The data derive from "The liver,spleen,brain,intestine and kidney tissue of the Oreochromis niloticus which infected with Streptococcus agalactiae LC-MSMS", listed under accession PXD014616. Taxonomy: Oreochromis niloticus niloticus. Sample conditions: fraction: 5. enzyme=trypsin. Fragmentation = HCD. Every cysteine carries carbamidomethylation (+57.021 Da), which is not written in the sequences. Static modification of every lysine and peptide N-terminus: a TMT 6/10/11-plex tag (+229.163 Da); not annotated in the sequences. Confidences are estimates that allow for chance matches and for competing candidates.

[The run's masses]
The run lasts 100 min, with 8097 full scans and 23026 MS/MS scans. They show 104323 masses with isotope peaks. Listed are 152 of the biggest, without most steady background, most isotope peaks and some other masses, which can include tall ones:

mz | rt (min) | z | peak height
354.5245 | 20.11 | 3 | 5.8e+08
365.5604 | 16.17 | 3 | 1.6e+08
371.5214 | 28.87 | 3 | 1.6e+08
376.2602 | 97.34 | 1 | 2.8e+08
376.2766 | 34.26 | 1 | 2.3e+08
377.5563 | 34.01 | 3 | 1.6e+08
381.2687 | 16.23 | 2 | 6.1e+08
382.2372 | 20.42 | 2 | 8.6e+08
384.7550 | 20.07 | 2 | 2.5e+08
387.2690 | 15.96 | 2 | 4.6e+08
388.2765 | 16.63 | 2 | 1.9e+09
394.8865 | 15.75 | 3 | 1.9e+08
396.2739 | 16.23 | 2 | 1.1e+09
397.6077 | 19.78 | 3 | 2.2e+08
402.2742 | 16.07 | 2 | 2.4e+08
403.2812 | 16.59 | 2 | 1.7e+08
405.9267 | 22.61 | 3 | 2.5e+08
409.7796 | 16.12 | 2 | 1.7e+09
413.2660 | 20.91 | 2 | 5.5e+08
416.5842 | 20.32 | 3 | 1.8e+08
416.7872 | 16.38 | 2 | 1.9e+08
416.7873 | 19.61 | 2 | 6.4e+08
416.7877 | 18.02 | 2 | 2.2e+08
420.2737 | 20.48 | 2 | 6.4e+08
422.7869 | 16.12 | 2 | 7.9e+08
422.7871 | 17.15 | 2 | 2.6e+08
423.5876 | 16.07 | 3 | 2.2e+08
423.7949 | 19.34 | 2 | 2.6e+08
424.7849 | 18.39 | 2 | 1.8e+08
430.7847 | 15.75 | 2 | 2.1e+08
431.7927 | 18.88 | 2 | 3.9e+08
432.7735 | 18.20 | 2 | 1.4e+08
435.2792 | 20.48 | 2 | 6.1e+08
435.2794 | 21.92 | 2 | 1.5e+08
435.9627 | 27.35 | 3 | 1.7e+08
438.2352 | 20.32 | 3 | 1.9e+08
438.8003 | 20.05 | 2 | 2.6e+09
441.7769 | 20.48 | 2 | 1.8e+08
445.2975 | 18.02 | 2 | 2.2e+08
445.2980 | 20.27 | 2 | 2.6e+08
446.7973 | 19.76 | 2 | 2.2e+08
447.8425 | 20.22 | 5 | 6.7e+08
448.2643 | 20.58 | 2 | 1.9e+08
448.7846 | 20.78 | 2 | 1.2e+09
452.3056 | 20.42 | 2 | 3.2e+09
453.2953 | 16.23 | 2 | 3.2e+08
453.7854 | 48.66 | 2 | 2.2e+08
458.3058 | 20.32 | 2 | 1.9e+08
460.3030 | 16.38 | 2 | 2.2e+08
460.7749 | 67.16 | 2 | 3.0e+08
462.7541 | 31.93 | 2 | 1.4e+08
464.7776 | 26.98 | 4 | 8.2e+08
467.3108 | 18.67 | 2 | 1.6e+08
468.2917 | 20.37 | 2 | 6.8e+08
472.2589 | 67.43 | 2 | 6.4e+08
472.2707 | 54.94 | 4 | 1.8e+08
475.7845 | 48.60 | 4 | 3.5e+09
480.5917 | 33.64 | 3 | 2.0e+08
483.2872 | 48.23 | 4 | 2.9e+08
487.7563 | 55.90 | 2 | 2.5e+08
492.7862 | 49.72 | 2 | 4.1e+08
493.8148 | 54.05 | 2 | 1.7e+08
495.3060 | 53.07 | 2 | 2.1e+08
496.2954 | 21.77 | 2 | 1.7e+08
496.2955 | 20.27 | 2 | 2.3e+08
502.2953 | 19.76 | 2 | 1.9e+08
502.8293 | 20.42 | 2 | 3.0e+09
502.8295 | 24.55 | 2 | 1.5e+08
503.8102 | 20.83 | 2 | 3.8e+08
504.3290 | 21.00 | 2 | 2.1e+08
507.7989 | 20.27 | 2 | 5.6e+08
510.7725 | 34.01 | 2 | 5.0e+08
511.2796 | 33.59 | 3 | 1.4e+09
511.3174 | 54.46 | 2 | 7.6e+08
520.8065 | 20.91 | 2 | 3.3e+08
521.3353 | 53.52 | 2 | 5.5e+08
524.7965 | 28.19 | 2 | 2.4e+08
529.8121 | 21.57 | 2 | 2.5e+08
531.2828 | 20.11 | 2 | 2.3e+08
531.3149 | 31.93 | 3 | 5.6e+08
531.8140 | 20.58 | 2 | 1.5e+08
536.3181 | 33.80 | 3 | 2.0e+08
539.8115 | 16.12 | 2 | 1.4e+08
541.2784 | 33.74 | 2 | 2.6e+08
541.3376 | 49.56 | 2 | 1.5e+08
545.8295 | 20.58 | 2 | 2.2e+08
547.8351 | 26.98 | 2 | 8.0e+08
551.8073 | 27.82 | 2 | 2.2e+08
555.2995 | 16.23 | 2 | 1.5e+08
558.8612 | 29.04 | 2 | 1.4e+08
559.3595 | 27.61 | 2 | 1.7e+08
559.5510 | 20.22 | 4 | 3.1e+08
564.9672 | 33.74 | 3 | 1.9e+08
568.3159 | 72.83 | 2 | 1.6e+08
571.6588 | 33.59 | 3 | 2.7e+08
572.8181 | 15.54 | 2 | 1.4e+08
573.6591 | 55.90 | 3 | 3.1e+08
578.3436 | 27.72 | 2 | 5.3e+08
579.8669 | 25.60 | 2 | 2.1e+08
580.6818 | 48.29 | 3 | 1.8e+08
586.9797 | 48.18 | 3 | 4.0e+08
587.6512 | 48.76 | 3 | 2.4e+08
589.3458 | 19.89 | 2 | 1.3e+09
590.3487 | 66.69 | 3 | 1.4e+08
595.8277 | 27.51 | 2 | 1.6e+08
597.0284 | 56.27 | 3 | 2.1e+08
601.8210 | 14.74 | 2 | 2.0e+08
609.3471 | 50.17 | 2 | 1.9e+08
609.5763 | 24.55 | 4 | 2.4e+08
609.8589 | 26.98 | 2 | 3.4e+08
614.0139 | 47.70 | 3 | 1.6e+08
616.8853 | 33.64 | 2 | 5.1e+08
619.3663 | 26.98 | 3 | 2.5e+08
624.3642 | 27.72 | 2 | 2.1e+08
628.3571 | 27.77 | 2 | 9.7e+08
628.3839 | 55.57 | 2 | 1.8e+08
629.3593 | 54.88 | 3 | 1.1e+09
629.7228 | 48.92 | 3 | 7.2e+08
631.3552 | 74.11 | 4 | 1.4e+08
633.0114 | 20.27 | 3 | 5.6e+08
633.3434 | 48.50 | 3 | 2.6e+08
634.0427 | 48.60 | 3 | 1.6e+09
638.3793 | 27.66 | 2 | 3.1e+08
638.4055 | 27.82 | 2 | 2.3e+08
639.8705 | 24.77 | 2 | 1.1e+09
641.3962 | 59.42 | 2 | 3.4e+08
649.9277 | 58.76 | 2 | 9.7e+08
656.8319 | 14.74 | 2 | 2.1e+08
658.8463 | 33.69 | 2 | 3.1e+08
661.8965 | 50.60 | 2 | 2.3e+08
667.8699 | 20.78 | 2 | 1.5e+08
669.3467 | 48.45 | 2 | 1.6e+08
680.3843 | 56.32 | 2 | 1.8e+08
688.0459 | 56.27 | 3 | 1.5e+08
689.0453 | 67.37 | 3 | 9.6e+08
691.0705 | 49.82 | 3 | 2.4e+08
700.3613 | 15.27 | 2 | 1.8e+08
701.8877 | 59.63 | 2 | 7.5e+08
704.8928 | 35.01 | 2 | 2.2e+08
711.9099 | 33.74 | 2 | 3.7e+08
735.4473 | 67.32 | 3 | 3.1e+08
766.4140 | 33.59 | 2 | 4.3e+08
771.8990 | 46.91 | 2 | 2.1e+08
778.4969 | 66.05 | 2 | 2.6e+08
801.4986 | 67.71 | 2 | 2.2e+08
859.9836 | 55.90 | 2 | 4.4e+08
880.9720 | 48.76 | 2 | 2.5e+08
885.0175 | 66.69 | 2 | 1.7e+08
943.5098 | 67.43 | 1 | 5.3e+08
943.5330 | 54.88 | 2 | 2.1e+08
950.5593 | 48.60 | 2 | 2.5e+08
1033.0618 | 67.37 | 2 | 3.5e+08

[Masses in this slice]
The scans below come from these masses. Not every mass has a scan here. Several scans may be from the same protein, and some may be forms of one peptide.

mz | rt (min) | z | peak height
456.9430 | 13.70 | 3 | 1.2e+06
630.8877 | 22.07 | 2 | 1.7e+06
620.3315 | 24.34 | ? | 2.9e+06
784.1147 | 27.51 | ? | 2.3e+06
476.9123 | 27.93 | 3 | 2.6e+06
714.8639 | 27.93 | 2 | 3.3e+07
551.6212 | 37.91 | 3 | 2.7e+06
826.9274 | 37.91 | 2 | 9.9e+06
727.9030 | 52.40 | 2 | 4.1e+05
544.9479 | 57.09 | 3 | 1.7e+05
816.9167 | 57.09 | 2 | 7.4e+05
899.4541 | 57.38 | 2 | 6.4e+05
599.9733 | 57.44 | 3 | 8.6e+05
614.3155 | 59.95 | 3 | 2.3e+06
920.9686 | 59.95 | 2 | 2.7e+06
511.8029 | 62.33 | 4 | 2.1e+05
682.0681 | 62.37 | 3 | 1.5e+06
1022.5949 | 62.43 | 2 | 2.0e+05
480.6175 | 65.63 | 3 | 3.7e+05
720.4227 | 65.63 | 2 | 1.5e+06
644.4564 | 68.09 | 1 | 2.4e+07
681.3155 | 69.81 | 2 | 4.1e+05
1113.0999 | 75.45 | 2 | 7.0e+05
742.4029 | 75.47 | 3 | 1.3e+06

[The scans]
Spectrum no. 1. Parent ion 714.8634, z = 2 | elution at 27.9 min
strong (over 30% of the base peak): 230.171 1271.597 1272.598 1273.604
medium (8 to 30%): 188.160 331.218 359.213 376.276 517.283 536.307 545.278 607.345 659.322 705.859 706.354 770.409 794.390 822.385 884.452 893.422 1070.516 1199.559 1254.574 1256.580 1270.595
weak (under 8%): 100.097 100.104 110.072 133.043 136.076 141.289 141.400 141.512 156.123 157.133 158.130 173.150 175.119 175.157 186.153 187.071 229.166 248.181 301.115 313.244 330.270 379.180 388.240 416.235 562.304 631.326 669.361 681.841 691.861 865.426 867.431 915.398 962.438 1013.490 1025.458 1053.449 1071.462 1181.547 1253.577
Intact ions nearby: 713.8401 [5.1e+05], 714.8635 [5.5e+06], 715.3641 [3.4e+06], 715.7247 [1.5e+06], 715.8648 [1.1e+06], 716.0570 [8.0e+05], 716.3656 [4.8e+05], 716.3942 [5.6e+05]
Annotated peaks:
m/z 376.276: y1
m/z 536.307: y2
m/z 607.345: y3
m/z 770.409: y4
m/z 884.452: y5
m/z 1013.490: y6
m/z 1070.516: y7
m/z 359.213: b1
m/z 416.235: b2
m/z 545.278: b3
m/z 659.322: b4
m/z 822.385: b5
m/z 893.422: b6
m/z 1053.449: b7
m/z 867.431: y5-NH3
m/z 331.218: a1
m/z 388.240: a2
m/z 517.283: a3
m/z 631.326: a4
m/z 794.390: a5
m/z 865.426: a6
m/z 1025.458: a7
m/z 705.859: prec-H2O++
m/z 706.354: prec-NH3++
m/z 301.115: int(GEN)
m/z 133.043: imm. C(cam)
m/z 136.076: imm. Y
m/z 230.171: tag ion
Proposed peptide: EGENYACK - 99%
Source protein: Beta-2-microglobulin (LOC100697370, A0A669D916)

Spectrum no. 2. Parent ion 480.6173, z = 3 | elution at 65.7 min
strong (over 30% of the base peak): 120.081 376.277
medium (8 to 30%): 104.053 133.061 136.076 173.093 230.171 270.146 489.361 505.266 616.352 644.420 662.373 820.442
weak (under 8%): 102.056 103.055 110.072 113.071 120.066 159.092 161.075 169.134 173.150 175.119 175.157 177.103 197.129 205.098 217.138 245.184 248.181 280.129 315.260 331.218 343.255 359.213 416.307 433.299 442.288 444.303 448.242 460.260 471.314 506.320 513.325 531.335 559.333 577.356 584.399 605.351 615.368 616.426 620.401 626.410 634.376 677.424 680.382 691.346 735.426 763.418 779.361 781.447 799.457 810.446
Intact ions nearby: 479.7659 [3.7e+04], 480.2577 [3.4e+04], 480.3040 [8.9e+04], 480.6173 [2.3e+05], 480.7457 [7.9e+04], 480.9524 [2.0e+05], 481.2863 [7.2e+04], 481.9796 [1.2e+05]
Annotated peaks:
m/z 376.277: y1
m/z 489.361: y2
m/z 245.184: y2++
m/z 620.401: y3
m/z 677.424: y4
m/z 359.213: b1
m/z 460.260: b2
m/z 559.333: b3
m/z 616.352: b4
m/z 763.418: b5
m/z 820.442: b6
m/z 331.218: a1
m/z 531.335: a3
m/z 735.426: a5
m/z 177.103: int(GF-CO)
m/z 205.098: int(GF)
m/z 102.056: imm. E
m/z 104.053: imm. M
m/z 120.081: imm. F
m/z 230.171: tag ion
Proposed peptide: ETVGFGMLK - 99%
Source protein: Late endosomal/lysosomal adaptor, MAPK and MTOR activator 2 (LAMTOR2, I3J1W2)

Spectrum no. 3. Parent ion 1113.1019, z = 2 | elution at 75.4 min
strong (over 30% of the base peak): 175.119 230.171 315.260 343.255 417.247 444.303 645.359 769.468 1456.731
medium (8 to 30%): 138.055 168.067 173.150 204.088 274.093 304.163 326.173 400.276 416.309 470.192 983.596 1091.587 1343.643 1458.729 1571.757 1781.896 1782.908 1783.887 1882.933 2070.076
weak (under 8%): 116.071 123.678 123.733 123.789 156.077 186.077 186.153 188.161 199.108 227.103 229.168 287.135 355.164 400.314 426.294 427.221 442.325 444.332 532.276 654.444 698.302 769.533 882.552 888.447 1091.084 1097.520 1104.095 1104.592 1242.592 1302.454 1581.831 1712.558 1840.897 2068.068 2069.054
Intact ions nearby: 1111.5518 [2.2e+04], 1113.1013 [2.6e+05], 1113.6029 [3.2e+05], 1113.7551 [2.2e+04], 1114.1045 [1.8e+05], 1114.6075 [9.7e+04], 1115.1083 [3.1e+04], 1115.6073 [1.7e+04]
Annotated peaks:
m/z 175.119: y1
m/z 304.163: y2
m/z 417.247: y3
m/z 532.276: y4
m/z 645.359: y5
m/z 888.447: y7
m/z 1242.592: y10
m/z 1343.643: y11
m/z 1456.731: y12
m/z 1571.757: y13
m/z 1781.896: y15
m/z 1882.933: y16
m/z 343.255: b1
m/z 444.303: b2
m/z 654.444: b4
m/z 769.468: b5
m/z 882.552: b6
m/z 983.596: b7
m/z 287.135: y2-NH3
m/z 1097.520: y9-NH3
m/z 426.294: b2-H2O
m/z 315.260: a1
m/z 416.309: a2
m/z 1104.095: prec-H2O++
m/z 1104.592: prec-NH3++
m/z 199.108: int(TP)
m/z 227.103: int(PE)
m/z 326.173: int(PID)
m/z 355.164: int(QPE)
m/z 427.221: int(TPID)
m/z 470.192: int(PEQD)
m/z 698.302: int(PEQDID)
m/z 230.171: tag ion
m/z 1782.908: y15 iso1
Proposed peptide: ITPIDLTQPEQDIDIER - 99%
Source protein: Complement component 8, gamma polypeptide (c8g, I3KAM7)

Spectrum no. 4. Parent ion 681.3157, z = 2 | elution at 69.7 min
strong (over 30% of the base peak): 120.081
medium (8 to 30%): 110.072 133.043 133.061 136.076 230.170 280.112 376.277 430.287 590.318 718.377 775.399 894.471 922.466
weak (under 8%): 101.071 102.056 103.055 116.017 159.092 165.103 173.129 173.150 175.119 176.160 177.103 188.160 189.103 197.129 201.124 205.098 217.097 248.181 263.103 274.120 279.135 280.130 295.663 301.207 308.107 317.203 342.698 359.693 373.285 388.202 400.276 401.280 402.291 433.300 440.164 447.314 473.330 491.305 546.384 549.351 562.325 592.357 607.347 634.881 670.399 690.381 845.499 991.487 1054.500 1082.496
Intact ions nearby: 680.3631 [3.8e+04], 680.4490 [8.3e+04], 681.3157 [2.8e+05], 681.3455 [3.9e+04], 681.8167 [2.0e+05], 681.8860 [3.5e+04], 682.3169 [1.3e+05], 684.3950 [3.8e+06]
Annotated peaks:
m/z 133.061: y1
m/z 280.130: y2
m/z 440.164: y3
m/z 317.203: b1
m/z 430.287: b2
m/z 590.318: b3
m/z 718.377: b4
m/z 775.399: b5
m/z 922.466: b6
m/z 1082.496: b7
m/z 263.103: y2-NH3
m/z 402.291: a2
m/z 562.325: a3
m/z 690.381: a4
m/z 894.471: a6
m/z 1054.500: a7
m/z 177.103: int(GF-CO)
m/z 205.098: int(GF)
m/z 280.112: int(FC-CO)
m/z 308.107: int(FC)
m/z 101.071: imm. Q
m/z 120.081: imm. F
m/z 133.043: imm. C(cam)
m/z 230.170: tag ion
Proposed peptide: SICQGFCFN - 99%
Source protein: Septin (SEPTIN10, A0A669CQ68)

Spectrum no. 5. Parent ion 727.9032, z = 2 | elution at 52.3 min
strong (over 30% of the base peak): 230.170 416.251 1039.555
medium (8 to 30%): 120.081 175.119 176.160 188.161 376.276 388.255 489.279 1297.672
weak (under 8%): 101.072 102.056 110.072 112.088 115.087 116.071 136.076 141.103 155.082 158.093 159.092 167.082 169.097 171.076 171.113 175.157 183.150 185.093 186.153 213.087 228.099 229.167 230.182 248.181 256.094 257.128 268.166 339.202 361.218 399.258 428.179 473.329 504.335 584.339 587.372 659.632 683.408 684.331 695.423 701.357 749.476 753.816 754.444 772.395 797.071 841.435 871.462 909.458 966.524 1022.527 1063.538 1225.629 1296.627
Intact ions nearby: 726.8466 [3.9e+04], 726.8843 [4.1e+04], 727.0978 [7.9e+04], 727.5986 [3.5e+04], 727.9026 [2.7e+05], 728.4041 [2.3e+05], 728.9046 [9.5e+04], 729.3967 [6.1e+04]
Annotated peaks: none made
Proposed peptide: no peptide assigned

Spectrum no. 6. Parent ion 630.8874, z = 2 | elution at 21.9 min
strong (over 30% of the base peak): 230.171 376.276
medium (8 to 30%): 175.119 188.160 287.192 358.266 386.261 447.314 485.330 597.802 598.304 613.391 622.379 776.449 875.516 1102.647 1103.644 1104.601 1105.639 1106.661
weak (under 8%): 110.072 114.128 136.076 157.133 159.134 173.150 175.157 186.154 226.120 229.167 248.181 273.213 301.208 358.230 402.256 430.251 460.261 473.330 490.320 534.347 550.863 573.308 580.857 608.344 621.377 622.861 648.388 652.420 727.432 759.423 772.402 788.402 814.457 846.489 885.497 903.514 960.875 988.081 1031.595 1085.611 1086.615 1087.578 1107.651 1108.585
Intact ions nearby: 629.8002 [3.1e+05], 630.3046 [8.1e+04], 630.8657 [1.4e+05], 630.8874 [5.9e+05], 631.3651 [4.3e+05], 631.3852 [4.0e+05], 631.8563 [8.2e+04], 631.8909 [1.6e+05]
Annotated peaks:
m/z 376.276: y1
m/z 447.314: y2
m/z 534.347: y3
m/z 648.388: y4
m/z 776.449: y5
m/z 875.516: y6
m/z 287.192: b1
m/z 386.261: b2
m/z 485.330: b3
m/z 613.391: b4
m/z 727.432: b5
m/z 814.457: b6
m/z 885.497: b7
m/z 759.423: y5-NH3
m/z 358.266: a2
m/z 622.379: prec-NH3++
m/z 230.171: tag ion
Proposed peptide: GVVQNSAK - 99%
Source protein: Deoxyribonuclease (DNASE1, A0A669CGS5)

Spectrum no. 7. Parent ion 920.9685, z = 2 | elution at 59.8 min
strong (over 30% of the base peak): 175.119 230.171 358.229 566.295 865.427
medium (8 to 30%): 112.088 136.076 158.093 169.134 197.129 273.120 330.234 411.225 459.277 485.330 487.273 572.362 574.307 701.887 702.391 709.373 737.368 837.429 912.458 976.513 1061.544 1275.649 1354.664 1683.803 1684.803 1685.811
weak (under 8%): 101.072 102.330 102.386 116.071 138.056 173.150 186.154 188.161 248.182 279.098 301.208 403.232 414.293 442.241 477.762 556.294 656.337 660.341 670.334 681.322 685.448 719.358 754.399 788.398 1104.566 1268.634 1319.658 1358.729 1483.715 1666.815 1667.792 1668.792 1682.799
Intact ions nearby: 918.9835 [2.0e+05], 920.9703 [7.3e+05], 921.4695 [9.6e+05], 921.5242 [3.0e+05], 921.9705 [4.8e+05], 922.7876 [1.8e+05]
Annotated peaks:
m/z 175.119: y1
m/z 403.232: y3
m/z 566.295: y4
m/z 681.322: y5
m/z 976.513: y8
m/z 1104.566: y9
m/z 1354.664: y11
m/z 1483.715: y12
m/z 358.229: b1
m/z 487.273: b2
m/z 574.307: b3
m/z 737.368: b4
m/z 865.427: b5
m/z 1061.544: b7
m/z 1275.649: b9
m/z 1666.815: b12
m/z 158.093: y1-NH3
m/z 273.120: y2-NH3
m/z 556.294: b3-H2O
m/z 719.358: b4-H2O
m/z 330.234: a1
m/z 459.277: a2
m/z 709.373: a4
m/z 837.429: a5
m/z 912.458: prec-NH3++
m/z 169.134: int(PV-CO)
m/z 197.129: int(PV)
m/z 279.098: int(DY)
m/z 411.225: int(PVVD)
m/z 101.072: imm. Q
m/z 112.088: imm. R-NH3
m/z 136.076: imm. Y
m/z 230.171: tag ion
Proposed peptide: QESYQPVVDYIDR - 99%
Source protein: Septin (SEPTIN10, A0A669CQ68)

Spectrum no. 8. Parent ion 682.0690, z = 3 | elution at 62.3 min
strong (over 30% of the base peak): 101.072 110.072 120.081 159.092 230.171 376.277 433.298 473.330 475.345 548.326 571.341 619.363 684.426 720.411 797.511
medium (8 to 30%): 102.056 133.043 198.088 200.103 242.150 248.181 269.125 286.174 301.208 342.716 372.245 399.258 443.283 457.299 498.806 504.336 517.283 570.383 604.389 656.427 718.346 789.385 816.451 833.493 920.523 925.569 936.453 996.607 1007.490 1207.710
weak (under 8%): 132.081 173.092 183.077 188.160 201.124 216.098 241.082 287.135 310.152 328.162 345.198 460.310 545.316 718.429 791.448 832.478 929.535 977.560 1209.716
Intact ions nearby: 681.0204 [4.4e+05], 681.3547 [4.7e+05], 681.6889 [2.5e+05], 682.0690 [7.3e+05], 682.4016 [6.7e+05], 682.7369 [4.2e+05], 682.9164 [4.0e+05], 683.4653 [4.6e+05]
Annotated peaks:
m/z 376.277: y1
m/z 433.298: y2
m/z 548.326: y3
m/z 619.363: y4
m/z 720.411: y5
m/z 833.493: y6
m/z 920.523: y7
m/z 301.208: b1
m/z 372.245: b2
m/z 443.283: b3
m/z 571.341: b4
m/z 684.426: b5
m/z 797.511: b6
m/z 925.569: b7
m/z 996.607: b8
m/z 656.427: a5
m/z 173.092: int(TA)
m/z 198.088: int(QS-H2O)
m/z 200.103: int(AQ)
m/z 201.124: int(SL)
m/z 216.098: int(QS)
m/z 242.150: int(QL)
m/z 269.125: int(AQS-H2O)
m/z 286.174: int(LTA)
m/z 287.135: int(AQS)
m/z 328.162: int(QAQ)
m/z 101.072: imm. Q
m/z 230.171: tag ion
Proposed peptide: AAAQLLQAQSLTAN(+0.98)GK - 99%
Source protein: Septin (SEPTIN10, A0A669CQ68)

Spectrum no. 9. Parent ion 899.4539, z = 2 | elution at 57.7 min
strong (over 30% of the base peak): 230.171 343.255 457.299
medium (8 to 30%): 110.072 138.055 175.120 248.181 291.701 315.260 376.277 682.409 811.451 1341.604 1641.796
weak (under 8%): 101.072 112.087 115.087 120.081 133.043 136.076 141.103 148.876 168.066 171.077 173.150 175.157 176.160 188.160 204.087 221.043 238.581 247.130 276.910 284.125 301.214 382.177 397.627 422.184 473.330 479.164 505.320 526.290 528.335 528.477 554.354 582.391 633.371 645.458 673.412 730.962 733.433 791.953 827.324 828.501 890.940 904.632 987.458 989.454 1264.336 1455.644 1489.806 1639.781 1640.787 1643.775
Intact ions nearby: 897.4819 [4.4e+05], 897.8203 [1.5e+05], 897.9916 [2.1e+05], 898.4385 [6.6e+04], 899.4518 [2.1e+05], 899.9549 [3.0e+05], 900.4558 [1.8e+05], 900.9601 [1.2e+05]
Annotated peaks:
m/z 175.120: y1
m/z 422.184: y3
m/z 987.458: y8
m/z 1341.604: y11
m/z 1455.644: y12
m/z 343.255: b1
m/z 457.299: b2
m/z 554.354: b3
m/z 682.409: b4
m/z 811.451: b5
m/z 315.260: a1
m/z 890.940: prec-NH3++
m/z 101.072: imm. Q
m/z 112.087: imm. R-NH3
m/z 133.043: imm. C(cam)
m/z 136.076: imm. Y
m/z 230.171: tag ion
Proposed peptide: LNPQEYLTSTSCR - 75%
Source protein: SWI/SNF related, matrix associated, actin dependent regulator of chromatin subfamily c member 2 (smarcc1a, A0A669D3H6), if the peptide is right

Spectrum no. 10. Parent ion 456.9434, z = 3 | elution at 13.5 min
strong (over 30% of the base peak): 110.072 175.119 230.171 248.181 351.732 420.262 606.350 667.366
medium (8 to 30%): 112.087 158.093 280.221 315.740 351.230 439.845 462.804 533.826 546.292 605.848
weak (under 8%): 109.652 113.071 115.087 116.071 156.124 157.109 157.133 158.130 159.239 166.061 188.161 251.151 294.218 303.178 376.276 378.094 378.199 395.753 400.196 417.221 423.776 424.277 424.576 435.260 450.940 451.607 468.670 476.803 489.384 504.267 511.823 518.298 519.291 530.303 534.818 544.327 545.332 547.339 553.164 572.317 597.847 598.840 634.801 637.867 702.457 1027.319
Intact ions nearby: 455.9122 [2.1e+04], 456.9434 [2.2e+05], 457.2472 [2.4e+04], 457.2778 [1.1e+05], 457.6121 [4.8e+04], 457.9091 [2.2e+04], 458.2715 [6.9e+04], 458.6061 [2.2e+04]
Annotated peaks:
m/z 175.119: y1
m/z 303.178: y2
m/z 417.221: y3
m/z 530.303: y4
m/z 667.366: y5
m/z 294.218: b1++
m/z 702.457: b2
m/z 351.732: b2++
m/z 420.262: b3++
m/z 476.803: b4++
m/z 533.826: b5++
m/z 157.109: y1-H2O
m/z 158.093: y1-NH3
m/z 400.196: y3-NH3
m/z 450.940: prec-H2O+++
m/z 251.151: int(HL)
m/z 110.072: imm. H
m/z 112.087: imm. R-NH3
m/z 230.171: tag ion
Proposed peptide: KDHLNQR - 99%
Source protein: Wiskott-Aldrich syndrome protein family member (WASF2, I3J1P8)

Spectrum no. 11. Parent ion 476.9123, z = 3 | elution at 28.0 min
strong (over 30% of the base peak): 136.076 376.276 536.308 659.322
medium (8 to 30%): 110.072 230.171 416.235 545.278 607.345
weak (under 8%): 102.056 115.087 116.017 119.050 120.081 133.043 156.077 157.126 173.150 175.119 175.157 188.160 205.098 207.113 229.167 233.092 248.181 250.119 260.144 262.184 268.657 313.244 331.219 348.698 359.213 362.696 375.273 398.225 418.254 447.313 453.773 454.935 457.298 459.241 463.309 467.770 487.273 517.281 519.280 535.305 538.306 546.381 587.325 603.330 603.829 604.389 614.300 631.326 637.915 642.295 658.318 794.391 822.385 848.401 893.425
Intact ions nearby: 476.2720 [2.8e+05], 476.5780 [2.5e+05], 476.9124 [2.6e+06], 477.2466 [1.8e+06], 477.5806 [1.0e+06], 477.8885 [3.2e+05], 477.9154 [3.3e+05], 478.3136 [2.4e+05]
Same neutral mass as scan 1, in a different charge state and at about the same time. Shared peaks include scan 1's b2, b3, b4, b5, b6, y1, y2 and y3.
Annotated peaks:
m/z 376.276: y1
m/z 536.308: y2
m/z 268.657: y2++
m/z 607.345: y3
m/z 359.213: b1
m/z 416.235: b2
m/z 545.278: b3
m/z 659.322: b4
m/z 822.385: b5
m/z 893.425: b6
m/z 519.280: y2-NH3
m/z 260.144: y2-NH3++
m/z 398.225: b2-H2O
m/z 642.295: b4-NH3
m/z 331.219: a1
m/z 517.281: a3
m/z 631.326: a4
m/z 794.391: a5
m/z 102.056: imm. E
m/z 133.043: imm. C(cam)
m/z 136.076: imm. Y
m/z 230.171: tag ion
Proposed peptide: EGENYACK - 99%
Source protein: Beta-2-microglobulin (LOC100697370, A0A669D916)

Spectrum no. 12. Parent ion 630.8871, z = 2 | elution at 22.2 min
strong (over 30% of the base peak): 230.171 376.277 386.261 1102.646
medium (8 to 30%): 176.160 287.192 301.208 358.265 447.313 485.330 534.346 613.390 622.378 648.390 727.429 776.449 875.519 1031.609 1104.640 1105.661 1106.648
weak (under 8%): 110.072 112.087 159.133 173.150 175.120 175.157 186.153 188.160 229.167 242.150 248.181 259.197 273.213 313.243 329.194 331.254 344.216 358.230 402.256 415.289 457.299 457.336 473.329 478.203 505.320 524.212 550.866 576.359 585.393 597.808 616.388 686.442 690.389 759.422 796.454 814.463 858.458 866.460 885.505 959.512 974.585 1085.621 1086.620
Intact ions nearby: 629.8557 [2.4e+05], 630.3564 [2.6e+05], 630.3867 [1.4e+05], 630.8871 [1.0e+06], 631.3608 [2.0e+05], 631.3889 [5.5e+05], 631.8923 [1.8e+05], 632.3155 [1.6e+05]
Same precursor as scan 6 and at about the same time. The peaks in common include scan 6's b6, b7, y1, y2, y3, y4, y5 and y6.
Annotated peaks:
m/z 376.277: y1
m/z 447.313: y2
m/z 534.346: y3
m/z 648.390: y4
m/z 776.449: y5
m/z 875.519: y6
m/z 974.585: y7
m/z 287.192: b1
m/z 386.261: b2
m/z 485.330: b3
m/z 613.390: b4
m/z 727.429: b5
m/z 814.463: b6
m/z 885.505: b7
m/z 759.422: y5-NH3
m/z 796.454: b6-H2O
m/z 259.197: a1
m/z 358.265: a2
m/z 457.336: a3
m/z 585.393: a4
m/z 622.378: prec-NH3++
m/z 230.171: tag ion
Proposed peptide: GVVQNSAK - 99%
Source protein: Deoxyribonuclease (DNASE1, A0A669CGS5)

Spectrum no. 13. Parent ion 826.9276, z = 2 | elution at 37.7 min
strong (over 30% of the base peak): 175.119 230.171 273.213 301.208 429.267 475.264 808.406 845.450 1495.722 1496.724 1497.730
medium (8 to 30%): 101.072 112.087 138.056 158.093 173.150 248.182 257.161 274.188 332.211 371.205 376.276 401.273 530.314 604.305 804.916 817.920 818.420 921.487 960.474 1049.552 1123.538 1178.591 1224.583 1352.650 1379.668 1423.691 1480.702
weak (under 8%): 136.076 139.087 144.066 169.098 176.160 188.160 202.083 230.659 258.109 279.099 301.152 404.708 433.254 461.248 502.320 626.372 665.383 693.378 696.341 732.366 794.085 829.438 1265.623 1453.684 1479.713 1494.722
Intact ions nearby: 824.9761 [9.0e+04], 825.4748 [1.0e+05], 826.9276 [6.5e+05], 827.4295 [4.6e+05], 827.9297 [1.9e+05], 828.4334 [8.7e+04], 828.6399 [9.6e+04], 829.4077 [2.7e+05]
Annotated peaks:
m/z 175.119: y1
m/z 274.188: y2
m/z 475.264: y4
m/z 604.305: y5
m/z 732.366: y6
m/z 845.450: y7
m/z 960.474: y8
m/z 1123.538: y9
m/z 1224.583: y10
m/z 1352.650: y11
m/z 301.208: b1
m/z 429.267: b2
m/z 530.314: b3
m/z 693.378: b4
m/z 808.406: b5
m/z 921.487: b6
m/z 1049.552: b7
m/z 1178.591: b8
m/z 1265.623: b9
m/z 1379.668: b10
m/z 158.093: y1-NH3
m/z 257.161: y2-NH3
m/z 371.205: y3-NH3
m/z 273.213: a1
m/z 401.273: a2
m/z 502.320: a3
m/z 665.383: a4
m/z 817.920: prec-H2O++
m/z 818.420: prec-NH3++
m/z 202.083: int(SN)
m/z 258.109: int(QE)
m/z 279.099: int(YD)
m/z 301.152: int(SNV)
m/z 101.072: imm. Q
m/z 112.087: imm. R-NH3
m/z 136.076: imm. Y
m/z 230.171: tag ion
Proposed peptide: AQTYDLQESNVR - 99%
Source protein: Septin (SEPTIN10, A0A669CQ68)

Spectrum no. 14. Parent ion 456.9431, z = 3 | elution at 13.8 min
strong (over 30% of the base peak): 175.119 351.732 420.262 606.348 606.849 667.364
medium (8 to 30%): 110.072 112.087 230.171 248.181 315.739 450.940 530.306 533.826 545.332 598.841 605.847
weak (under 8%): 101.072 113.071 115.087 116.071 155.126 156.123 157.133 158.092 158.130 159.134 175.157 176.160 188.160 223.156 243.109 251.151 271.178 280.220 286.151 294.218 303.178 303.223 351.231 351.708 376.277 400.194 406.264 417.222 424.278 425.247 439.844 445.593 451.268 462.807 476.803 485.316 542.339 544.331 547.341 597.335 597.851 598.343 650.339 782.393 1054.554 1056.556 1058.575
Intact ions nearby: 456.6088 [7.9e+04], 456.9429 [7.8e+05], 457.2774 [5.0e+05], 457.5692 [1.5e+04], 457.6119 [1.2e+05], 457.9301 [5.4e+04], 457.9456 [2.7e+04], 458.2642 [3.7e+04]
The same precursor as scan 10 and at about the same time. The peaks in common include that scan's b3++, b4++, b5++, y1, y2, y3, y4 and y5.
Annotated peaks:
m/z 175.119: y1
m/z 303.178: y2
m/z 417.222: y3
m/z 530.306: y4
m/z 667.364: y5
m/z 782.393: y6
m/z 294.218: b1++
m/z 351.732: b2++
m/z 420.262: b3++
m/z 476.803: b4++
m/z 533.826: b5++
m/z 597.851: b6++
m/z 158.092: y1-NH3
m/z 286.151: y2-NH3
m/z 400.194: y3-NH3
m/z 650.339: y5-NH3
m/z 450.940: prec-H2O+++
m/z 451.268: prec-NH3+++
m/z 223.156: int(HL-CO)
m/z 243.109: int(NQ)
m/z 251.151: int(HL)
m/z 101.072: imm. Q
m/z 110.072: imm. H
m/z 112.087: imm. R-NH3
m/z 230.171: tag ion
Proposed peptide: KDHLNQR - 99%
Source protein: Wiskott-Aldrich syndrome protein family member (WASF2, I3J1P8)

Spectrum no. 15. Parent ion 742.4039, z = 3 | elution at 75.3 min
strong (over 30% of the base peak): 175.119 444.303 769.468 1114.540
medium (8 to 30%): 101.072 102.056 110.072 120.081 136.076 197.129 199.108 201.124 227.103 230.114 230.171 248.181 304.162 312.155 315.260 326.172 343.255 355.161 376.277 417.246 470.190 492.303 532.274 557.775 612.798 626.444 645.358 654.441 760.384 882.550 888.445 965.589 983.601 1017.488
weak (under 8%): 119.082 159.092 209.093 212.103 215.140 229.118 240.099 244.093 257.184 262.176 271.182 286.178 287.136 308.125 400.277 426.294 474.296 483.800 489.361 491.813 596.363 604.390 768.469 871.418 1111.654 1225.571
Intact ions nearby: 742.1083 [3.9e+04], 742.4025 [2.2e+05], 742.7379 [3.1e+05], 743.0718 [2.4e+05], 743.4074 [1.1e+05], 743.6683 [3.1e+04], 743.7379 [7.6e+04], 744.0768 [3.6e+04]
Same neutral mass as scan 3, in a different charge state and at about the same time. The peaks in common include that scan's b6, b7, y1, y2, y3, y4, y5 and y7.
Annotated peaks:
m/z 175.119: y1
m/z 304.162: y2
m/z 417.246: y3
m/z 532.274: y4
m/z 645.358: y5
m/z 760.384: y6
m/z 888.445: y7
m/z 1017.488: y8
m/z 1114.540: y9
m/z 557.775: y9++
m/z 343.255: b1
m/z 444.303: b2
m/z 654.441: b4
m/z 769.468: b5
m/z 882.550: b6
m/z 983.601: b7
m/z 1111.654: b8
m/z 287.136: y2-NH3
m/z 871.418: y7-NH3
m/z 1225.571: y10-NH3
m/z 612.798: y10-H2O++
m/z 426.294: b2-H2O
m/z 965.589: b7-H2O
m/z 315.260: a1
m/z 626.444: a4
m/z 197.129: int(LT-H2O)
m/z 199.108: int(TP)
m/z 201.124: int(ID-CO)
m/z 209.093: int(PE-H2O)
m/z 212.103: int(TQ-H2O)
m/z 215.140: int(LT)
m/z 227.103: int(PE)
m/z 229.118: int(ID)
m/z 230.114: int(TQ)
m/z 244.093: int(QD)
m/z 326.172: int(PID)
m/z 355.161: int(QPE)
m/z 470.190: int(PEQD)
m/z 101.072: imm. Q
m/z 102.056: imm. E
m/z 230.171: tag ion
Proposed peptide: ITPIDLTQPEQDIDIER - 99%
Source protein: Complement component 8, gamma polypeptide (c8g, I3KAM7)

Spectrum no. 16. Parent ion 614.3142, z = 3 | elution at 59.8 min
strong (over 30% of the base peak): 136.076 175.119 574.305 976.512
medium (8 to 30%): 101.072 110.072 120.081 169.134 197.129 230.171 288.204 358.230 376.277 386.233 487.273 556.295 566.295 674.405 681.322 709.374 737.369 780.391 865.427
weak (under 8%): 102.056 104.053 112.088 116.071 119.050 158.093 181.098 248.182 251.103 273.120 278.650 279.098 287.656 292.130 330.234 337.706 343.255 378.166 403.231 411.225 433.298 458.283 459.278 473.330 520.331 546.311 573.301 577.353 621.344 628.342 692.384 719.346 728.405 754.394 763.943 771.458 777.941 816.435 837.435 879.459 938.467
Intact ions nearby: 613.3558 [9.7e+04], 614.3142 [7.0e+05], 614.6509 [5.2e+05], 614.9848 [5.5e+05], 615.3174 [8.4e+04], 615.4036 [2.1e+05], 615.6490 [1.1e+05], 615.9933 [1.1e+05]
The same neutral mass as scan 7, in a different charge state and at about the same time. The peaks in common include that scan's b3, b4, b5, y1, y3, y4, y5 and y8.
Annotated peaks:
m/z 175.119: y1
m/z 403.231: y3
m/z 566.295: y4
m/z 681.322: y5
m/z 780.391: y6
m/z 879.459: y7
m/z 976.512: y8
m/z 358.230: b1
m/z 487.273: b2
m/z 574.305: b3
m/z 737.369: b4
m/z 865.427: b5
m/z 158.093: y1-NH3
m/z 273.120: y2-NH3
m/z 556.295: b3-H2O
m/z 330.234: a1
m/z 459.278: a2
m/z 546.311: a3
m/z 709.374: a4
m/z 837.435: a5
m/z 169.134: int(PV-CO)
m/z 197.129: int(PV)
m/z 251.103: int(SY)
m/z 279.098: int(DY)
m/z 292.130: int(YQ)
m/z 378.166: int(VDY)
m/z 411.225: int(PVVD)
m/z 101.072: imm. Q
m/z 102.056: imm. E
m/z 112.088: imm. R-NH3
m/z 136.076: imm. Y
m/z 230.171: tag ion
Proposed peptide: QESYQPVVDYIDR - 99%
Source protein: Septin (SEPTIN10, A0A669CQ68)

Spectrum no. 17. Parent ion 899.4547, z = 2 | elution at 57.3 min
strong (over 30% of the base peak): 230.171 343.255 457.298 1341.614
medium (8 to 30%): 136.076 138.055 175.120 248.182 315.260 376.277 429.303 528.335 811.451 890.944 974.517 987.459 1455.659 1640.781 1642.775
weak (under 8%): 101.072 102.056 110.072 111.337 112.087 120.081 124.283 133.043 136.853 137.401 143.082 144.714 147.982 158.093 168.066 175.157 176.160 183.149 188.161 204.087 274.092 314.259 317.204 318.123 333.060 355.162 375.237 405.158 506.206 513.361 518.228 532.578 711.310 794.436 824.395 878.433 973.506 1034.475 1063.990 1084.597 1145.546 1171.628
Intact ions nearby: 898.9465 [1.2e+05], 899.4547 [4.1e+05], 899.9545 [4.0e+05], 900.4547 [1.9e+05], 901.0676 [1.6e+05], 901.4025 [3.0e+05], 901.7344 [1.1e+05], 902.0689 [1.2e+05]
Annotated peaks:
m/z 175.120: y1
m/z 711.310: y6
m/z 824.395: y7
m/z 987.459: y8
m/z 1341.614: y11
m/z 1455.659: y12
m/z 343.255: b1
m/z 457.298: b2
m/z 811.451: b5
m/z 974.517: b6
m/z 158.093: y1-NH3
m/z 318.123: y2-NH3
m/z 405.158: y3-NH3
m/z 506.206: y4-NH3
m/z 1171.628: b8-NH3
m/z 315.260: a1
m/z 429.303: a2
m/z 890.944: prec-NH3++
m/z 355.162: int(PQE)
m/z 518.228: int(PQEY)
m/z 101.072: imm. Q
m/z 102.056: imm. E
m/z 112.087: imm. R-NH3
m/z 133.043: imm. C(cam)
m/z 136.076: imm. Y
m/z 230.171: tag ion
Proposed peptide: LNPQEYLTSTSCR - 85%
Source protein: SWI/SNF related, matrix associated, actin dependent regulator of chromatin subfamily c member 2 (smarcc1a, A0A669D3H6)

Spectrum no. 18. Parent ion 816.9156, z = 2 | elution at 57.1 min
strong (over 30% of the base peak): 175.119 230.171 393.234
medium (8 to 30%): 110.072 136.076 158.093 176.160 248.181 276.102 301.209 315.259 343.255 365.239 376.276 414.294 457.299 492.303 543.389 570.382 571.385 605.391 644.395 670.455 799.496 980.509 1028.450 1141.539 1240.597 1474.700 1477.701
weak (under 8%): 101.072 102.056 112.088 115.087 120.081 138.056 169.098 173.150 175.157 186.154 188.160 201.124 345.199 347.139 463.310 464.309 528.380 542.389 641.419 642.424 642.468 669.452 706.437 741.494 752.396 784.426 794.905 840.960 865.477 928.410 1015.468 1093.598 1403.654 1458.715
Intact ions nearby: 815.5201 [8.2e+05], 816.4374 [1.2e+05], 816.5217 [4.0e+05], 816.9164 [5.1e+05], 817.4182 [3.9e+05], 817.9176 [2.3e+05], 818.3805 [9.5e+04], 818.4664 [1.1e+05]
Annotated peaks:
m/z 175.119: y1
m/z 1028.450: y9
m/z 1141.539: y10
m/z 1240.597: y11
m/z 393.234: b1
m/z 492.303: b2
m/z 605.391: b3
m/z 706.437: b4
m/z 980.509: b7
m/z 1093.598: b8
m/z 1458.715: b11
m/z 158.093: y1-NH3
m/z 365.239: a1
m/z 464.309: a2
m/z 112.088: imm. R-NH3
m/z 136.076: imm. Y
m/z 230.171: tag ion
Proposed peptide: YVLTCGGLYSDR - 99%
Source protein: L-2-hydroxyglutarate dehydrogenase, mitochondrial (L2HGDH, I3IVG9)

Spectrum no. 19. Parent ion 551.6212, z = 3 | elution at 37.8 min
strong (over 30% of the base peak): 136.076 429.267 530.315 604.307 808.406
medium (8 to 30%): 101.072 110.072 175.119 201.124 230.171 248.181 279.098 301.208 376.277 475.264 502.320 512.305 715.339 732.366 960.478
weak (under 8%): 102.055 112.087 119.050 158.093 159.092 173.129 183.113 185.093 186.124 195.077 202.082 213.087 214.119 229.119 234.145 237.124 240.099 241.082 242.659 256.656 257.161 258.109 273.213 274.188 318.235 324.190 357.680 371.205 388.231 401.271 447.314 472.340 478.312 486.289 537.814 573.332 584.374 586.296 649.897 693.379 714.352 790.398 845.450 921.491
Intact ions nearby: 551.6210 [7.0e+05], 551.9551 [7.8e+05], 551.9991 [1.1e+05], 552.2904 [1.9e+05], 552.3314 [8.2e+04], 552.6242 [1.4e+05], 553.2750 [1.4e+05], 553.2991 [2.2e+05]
The same neutral mass as scan 13, in a different charge state and at about the same time. The peaks in common include that scan's b6, y1, y2, y4, y5, y6, y7 and y8.
Annotated peaks:
m/z 175.119: y1
m/z 274.188: y2
m/z 388.231: y3
m/z 475.264: y4
m/z 604.307: y5
m/z 732.366: y6
m/z 845.450: y7
m/z 960.478: y8
m/z 301.208: b1
m/z 429.267: b2
m/z 530.315: b3
m/z 693.379: b4
m/z 808.406: b5
m/z 921.491: b6
m/z 158.093: y1-NH3
m/z 257.161: y2-NH3
m/z 371.205: y3-NH3
m/z 586.296: y5-H2O
m/z 714.352: y6-H2O
m/z 715.339: y6-NH3
m/z 357.680: y6-H2O++
m/z 512.305: b3-H2O
m/z 790.398: b5-H2O
m/z 273.213: a1
m/z 401.271: a2
m/z 502.320: a3
m/z 186.124: int(NV-CO)
m/z 201.124: int(DL-CO)
m/z 202.082: int(SN)
m/z 214.119: int(NV)
m/z 229.119: int(DL)
m/z 240.099: int(QE-H2O)
m/z 258.109: int(QE)
m/z 279.098: int(YD)
m/z 101.072: imm. Q
m/z 102.055: imm. E
m/z 112.087: imm. R-NH3
m/z 136.076: imm. Y
m/z 230.171: tag ion
Proposed peptide: AQTYDLQESNVR - 99%
Source protein: Septin (SEPTIN10, A0A669CQ68)

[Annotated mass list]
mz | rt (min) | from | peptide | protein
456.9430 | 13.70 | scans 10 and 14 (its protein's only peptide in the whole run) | KDHLNQR | WASF2 (rests on one peptide)
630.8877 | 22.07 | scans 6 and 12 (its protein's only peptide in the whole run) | GVVQNSAK | DNASE1 (rests on one peptide)
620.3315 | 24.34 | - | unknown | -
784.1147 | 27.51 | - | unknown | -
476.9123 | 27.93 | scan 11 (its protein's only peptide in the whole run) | EGENYACK | Beta-2-microglobulin (A0A669D916) (rests on one peptide)
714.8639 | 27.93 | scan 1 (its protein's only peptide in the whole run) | EGENYACK | Beta-2-microglobulin (A0A669D916) (rests on one peptide)
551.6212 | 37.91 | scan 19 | AQTYDLQESNVR | SEPTIN10
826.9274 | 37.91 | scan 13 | AQTYDLQESNVR | SEPTIN10
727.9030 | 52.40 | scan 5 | unknown | -
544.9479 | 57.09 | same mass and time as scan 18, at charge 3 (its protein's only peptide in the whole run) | YVLTCGGLYSDR | L2HGDH (rests on one peptide)
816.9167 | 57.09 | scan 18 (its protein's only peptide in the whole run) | YVLTCGGLYSDR | L2HGDH (rests on one peptide)
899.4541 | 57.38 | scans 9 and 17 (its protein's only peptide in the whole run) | LNPQEYLTSTSCR | smarcc1a (rests on one peptide)
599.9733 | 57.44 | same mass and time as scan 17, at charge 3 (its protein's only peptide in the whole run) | LNPQEYLTSTSCR | smarcc1a (rests on one peptide)
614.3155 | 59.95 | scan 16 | QESYQPVVDYIDR | SEPTIN10
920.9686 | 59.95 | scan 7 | QESYQPVVDYIDR | SEPTIN10
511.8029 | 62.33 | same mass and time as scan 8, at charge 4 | AAAQLLQAQSLTAN(+0.98)GK | SEPTIN10
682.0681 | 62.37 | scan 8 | AAAQLLQAQSLTAN(+0.98)GK | SEPTIN10
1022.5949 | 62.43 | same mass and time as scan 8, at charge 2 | AAAQLLQAQSLTAN(+0.98)GK | SEPTIN10
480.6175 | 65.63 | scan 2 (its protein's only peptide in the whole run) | ETVGFGMLK | LAMTOR2 (rests on one peptide)
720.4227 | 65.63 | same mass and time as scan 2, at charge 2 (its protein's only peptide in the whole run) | ETVGFGMLK | LAMTOR2 (rests on one peptide)
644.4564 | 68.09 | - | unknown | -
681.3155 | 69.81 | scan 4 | SICQGFCFN | SEPTIN10
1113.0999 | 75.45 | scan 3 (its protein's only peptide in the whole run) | ITPIDLTQPEQDIDIER | c8g (rests on one peptide)
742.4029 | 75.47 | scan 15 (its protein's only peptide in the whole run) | ITPIDLTQPEQDIDIER | c8g (rests on one peptide)

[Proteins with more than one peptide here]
- Scans 4, 7, 8, 13, 16 and 19: 4 peptides of Septin (SEPTIN10, A0A669CQ68). These scans cover residues 58-66, 105-116, 134-146 and 423-438 of its 445 residues.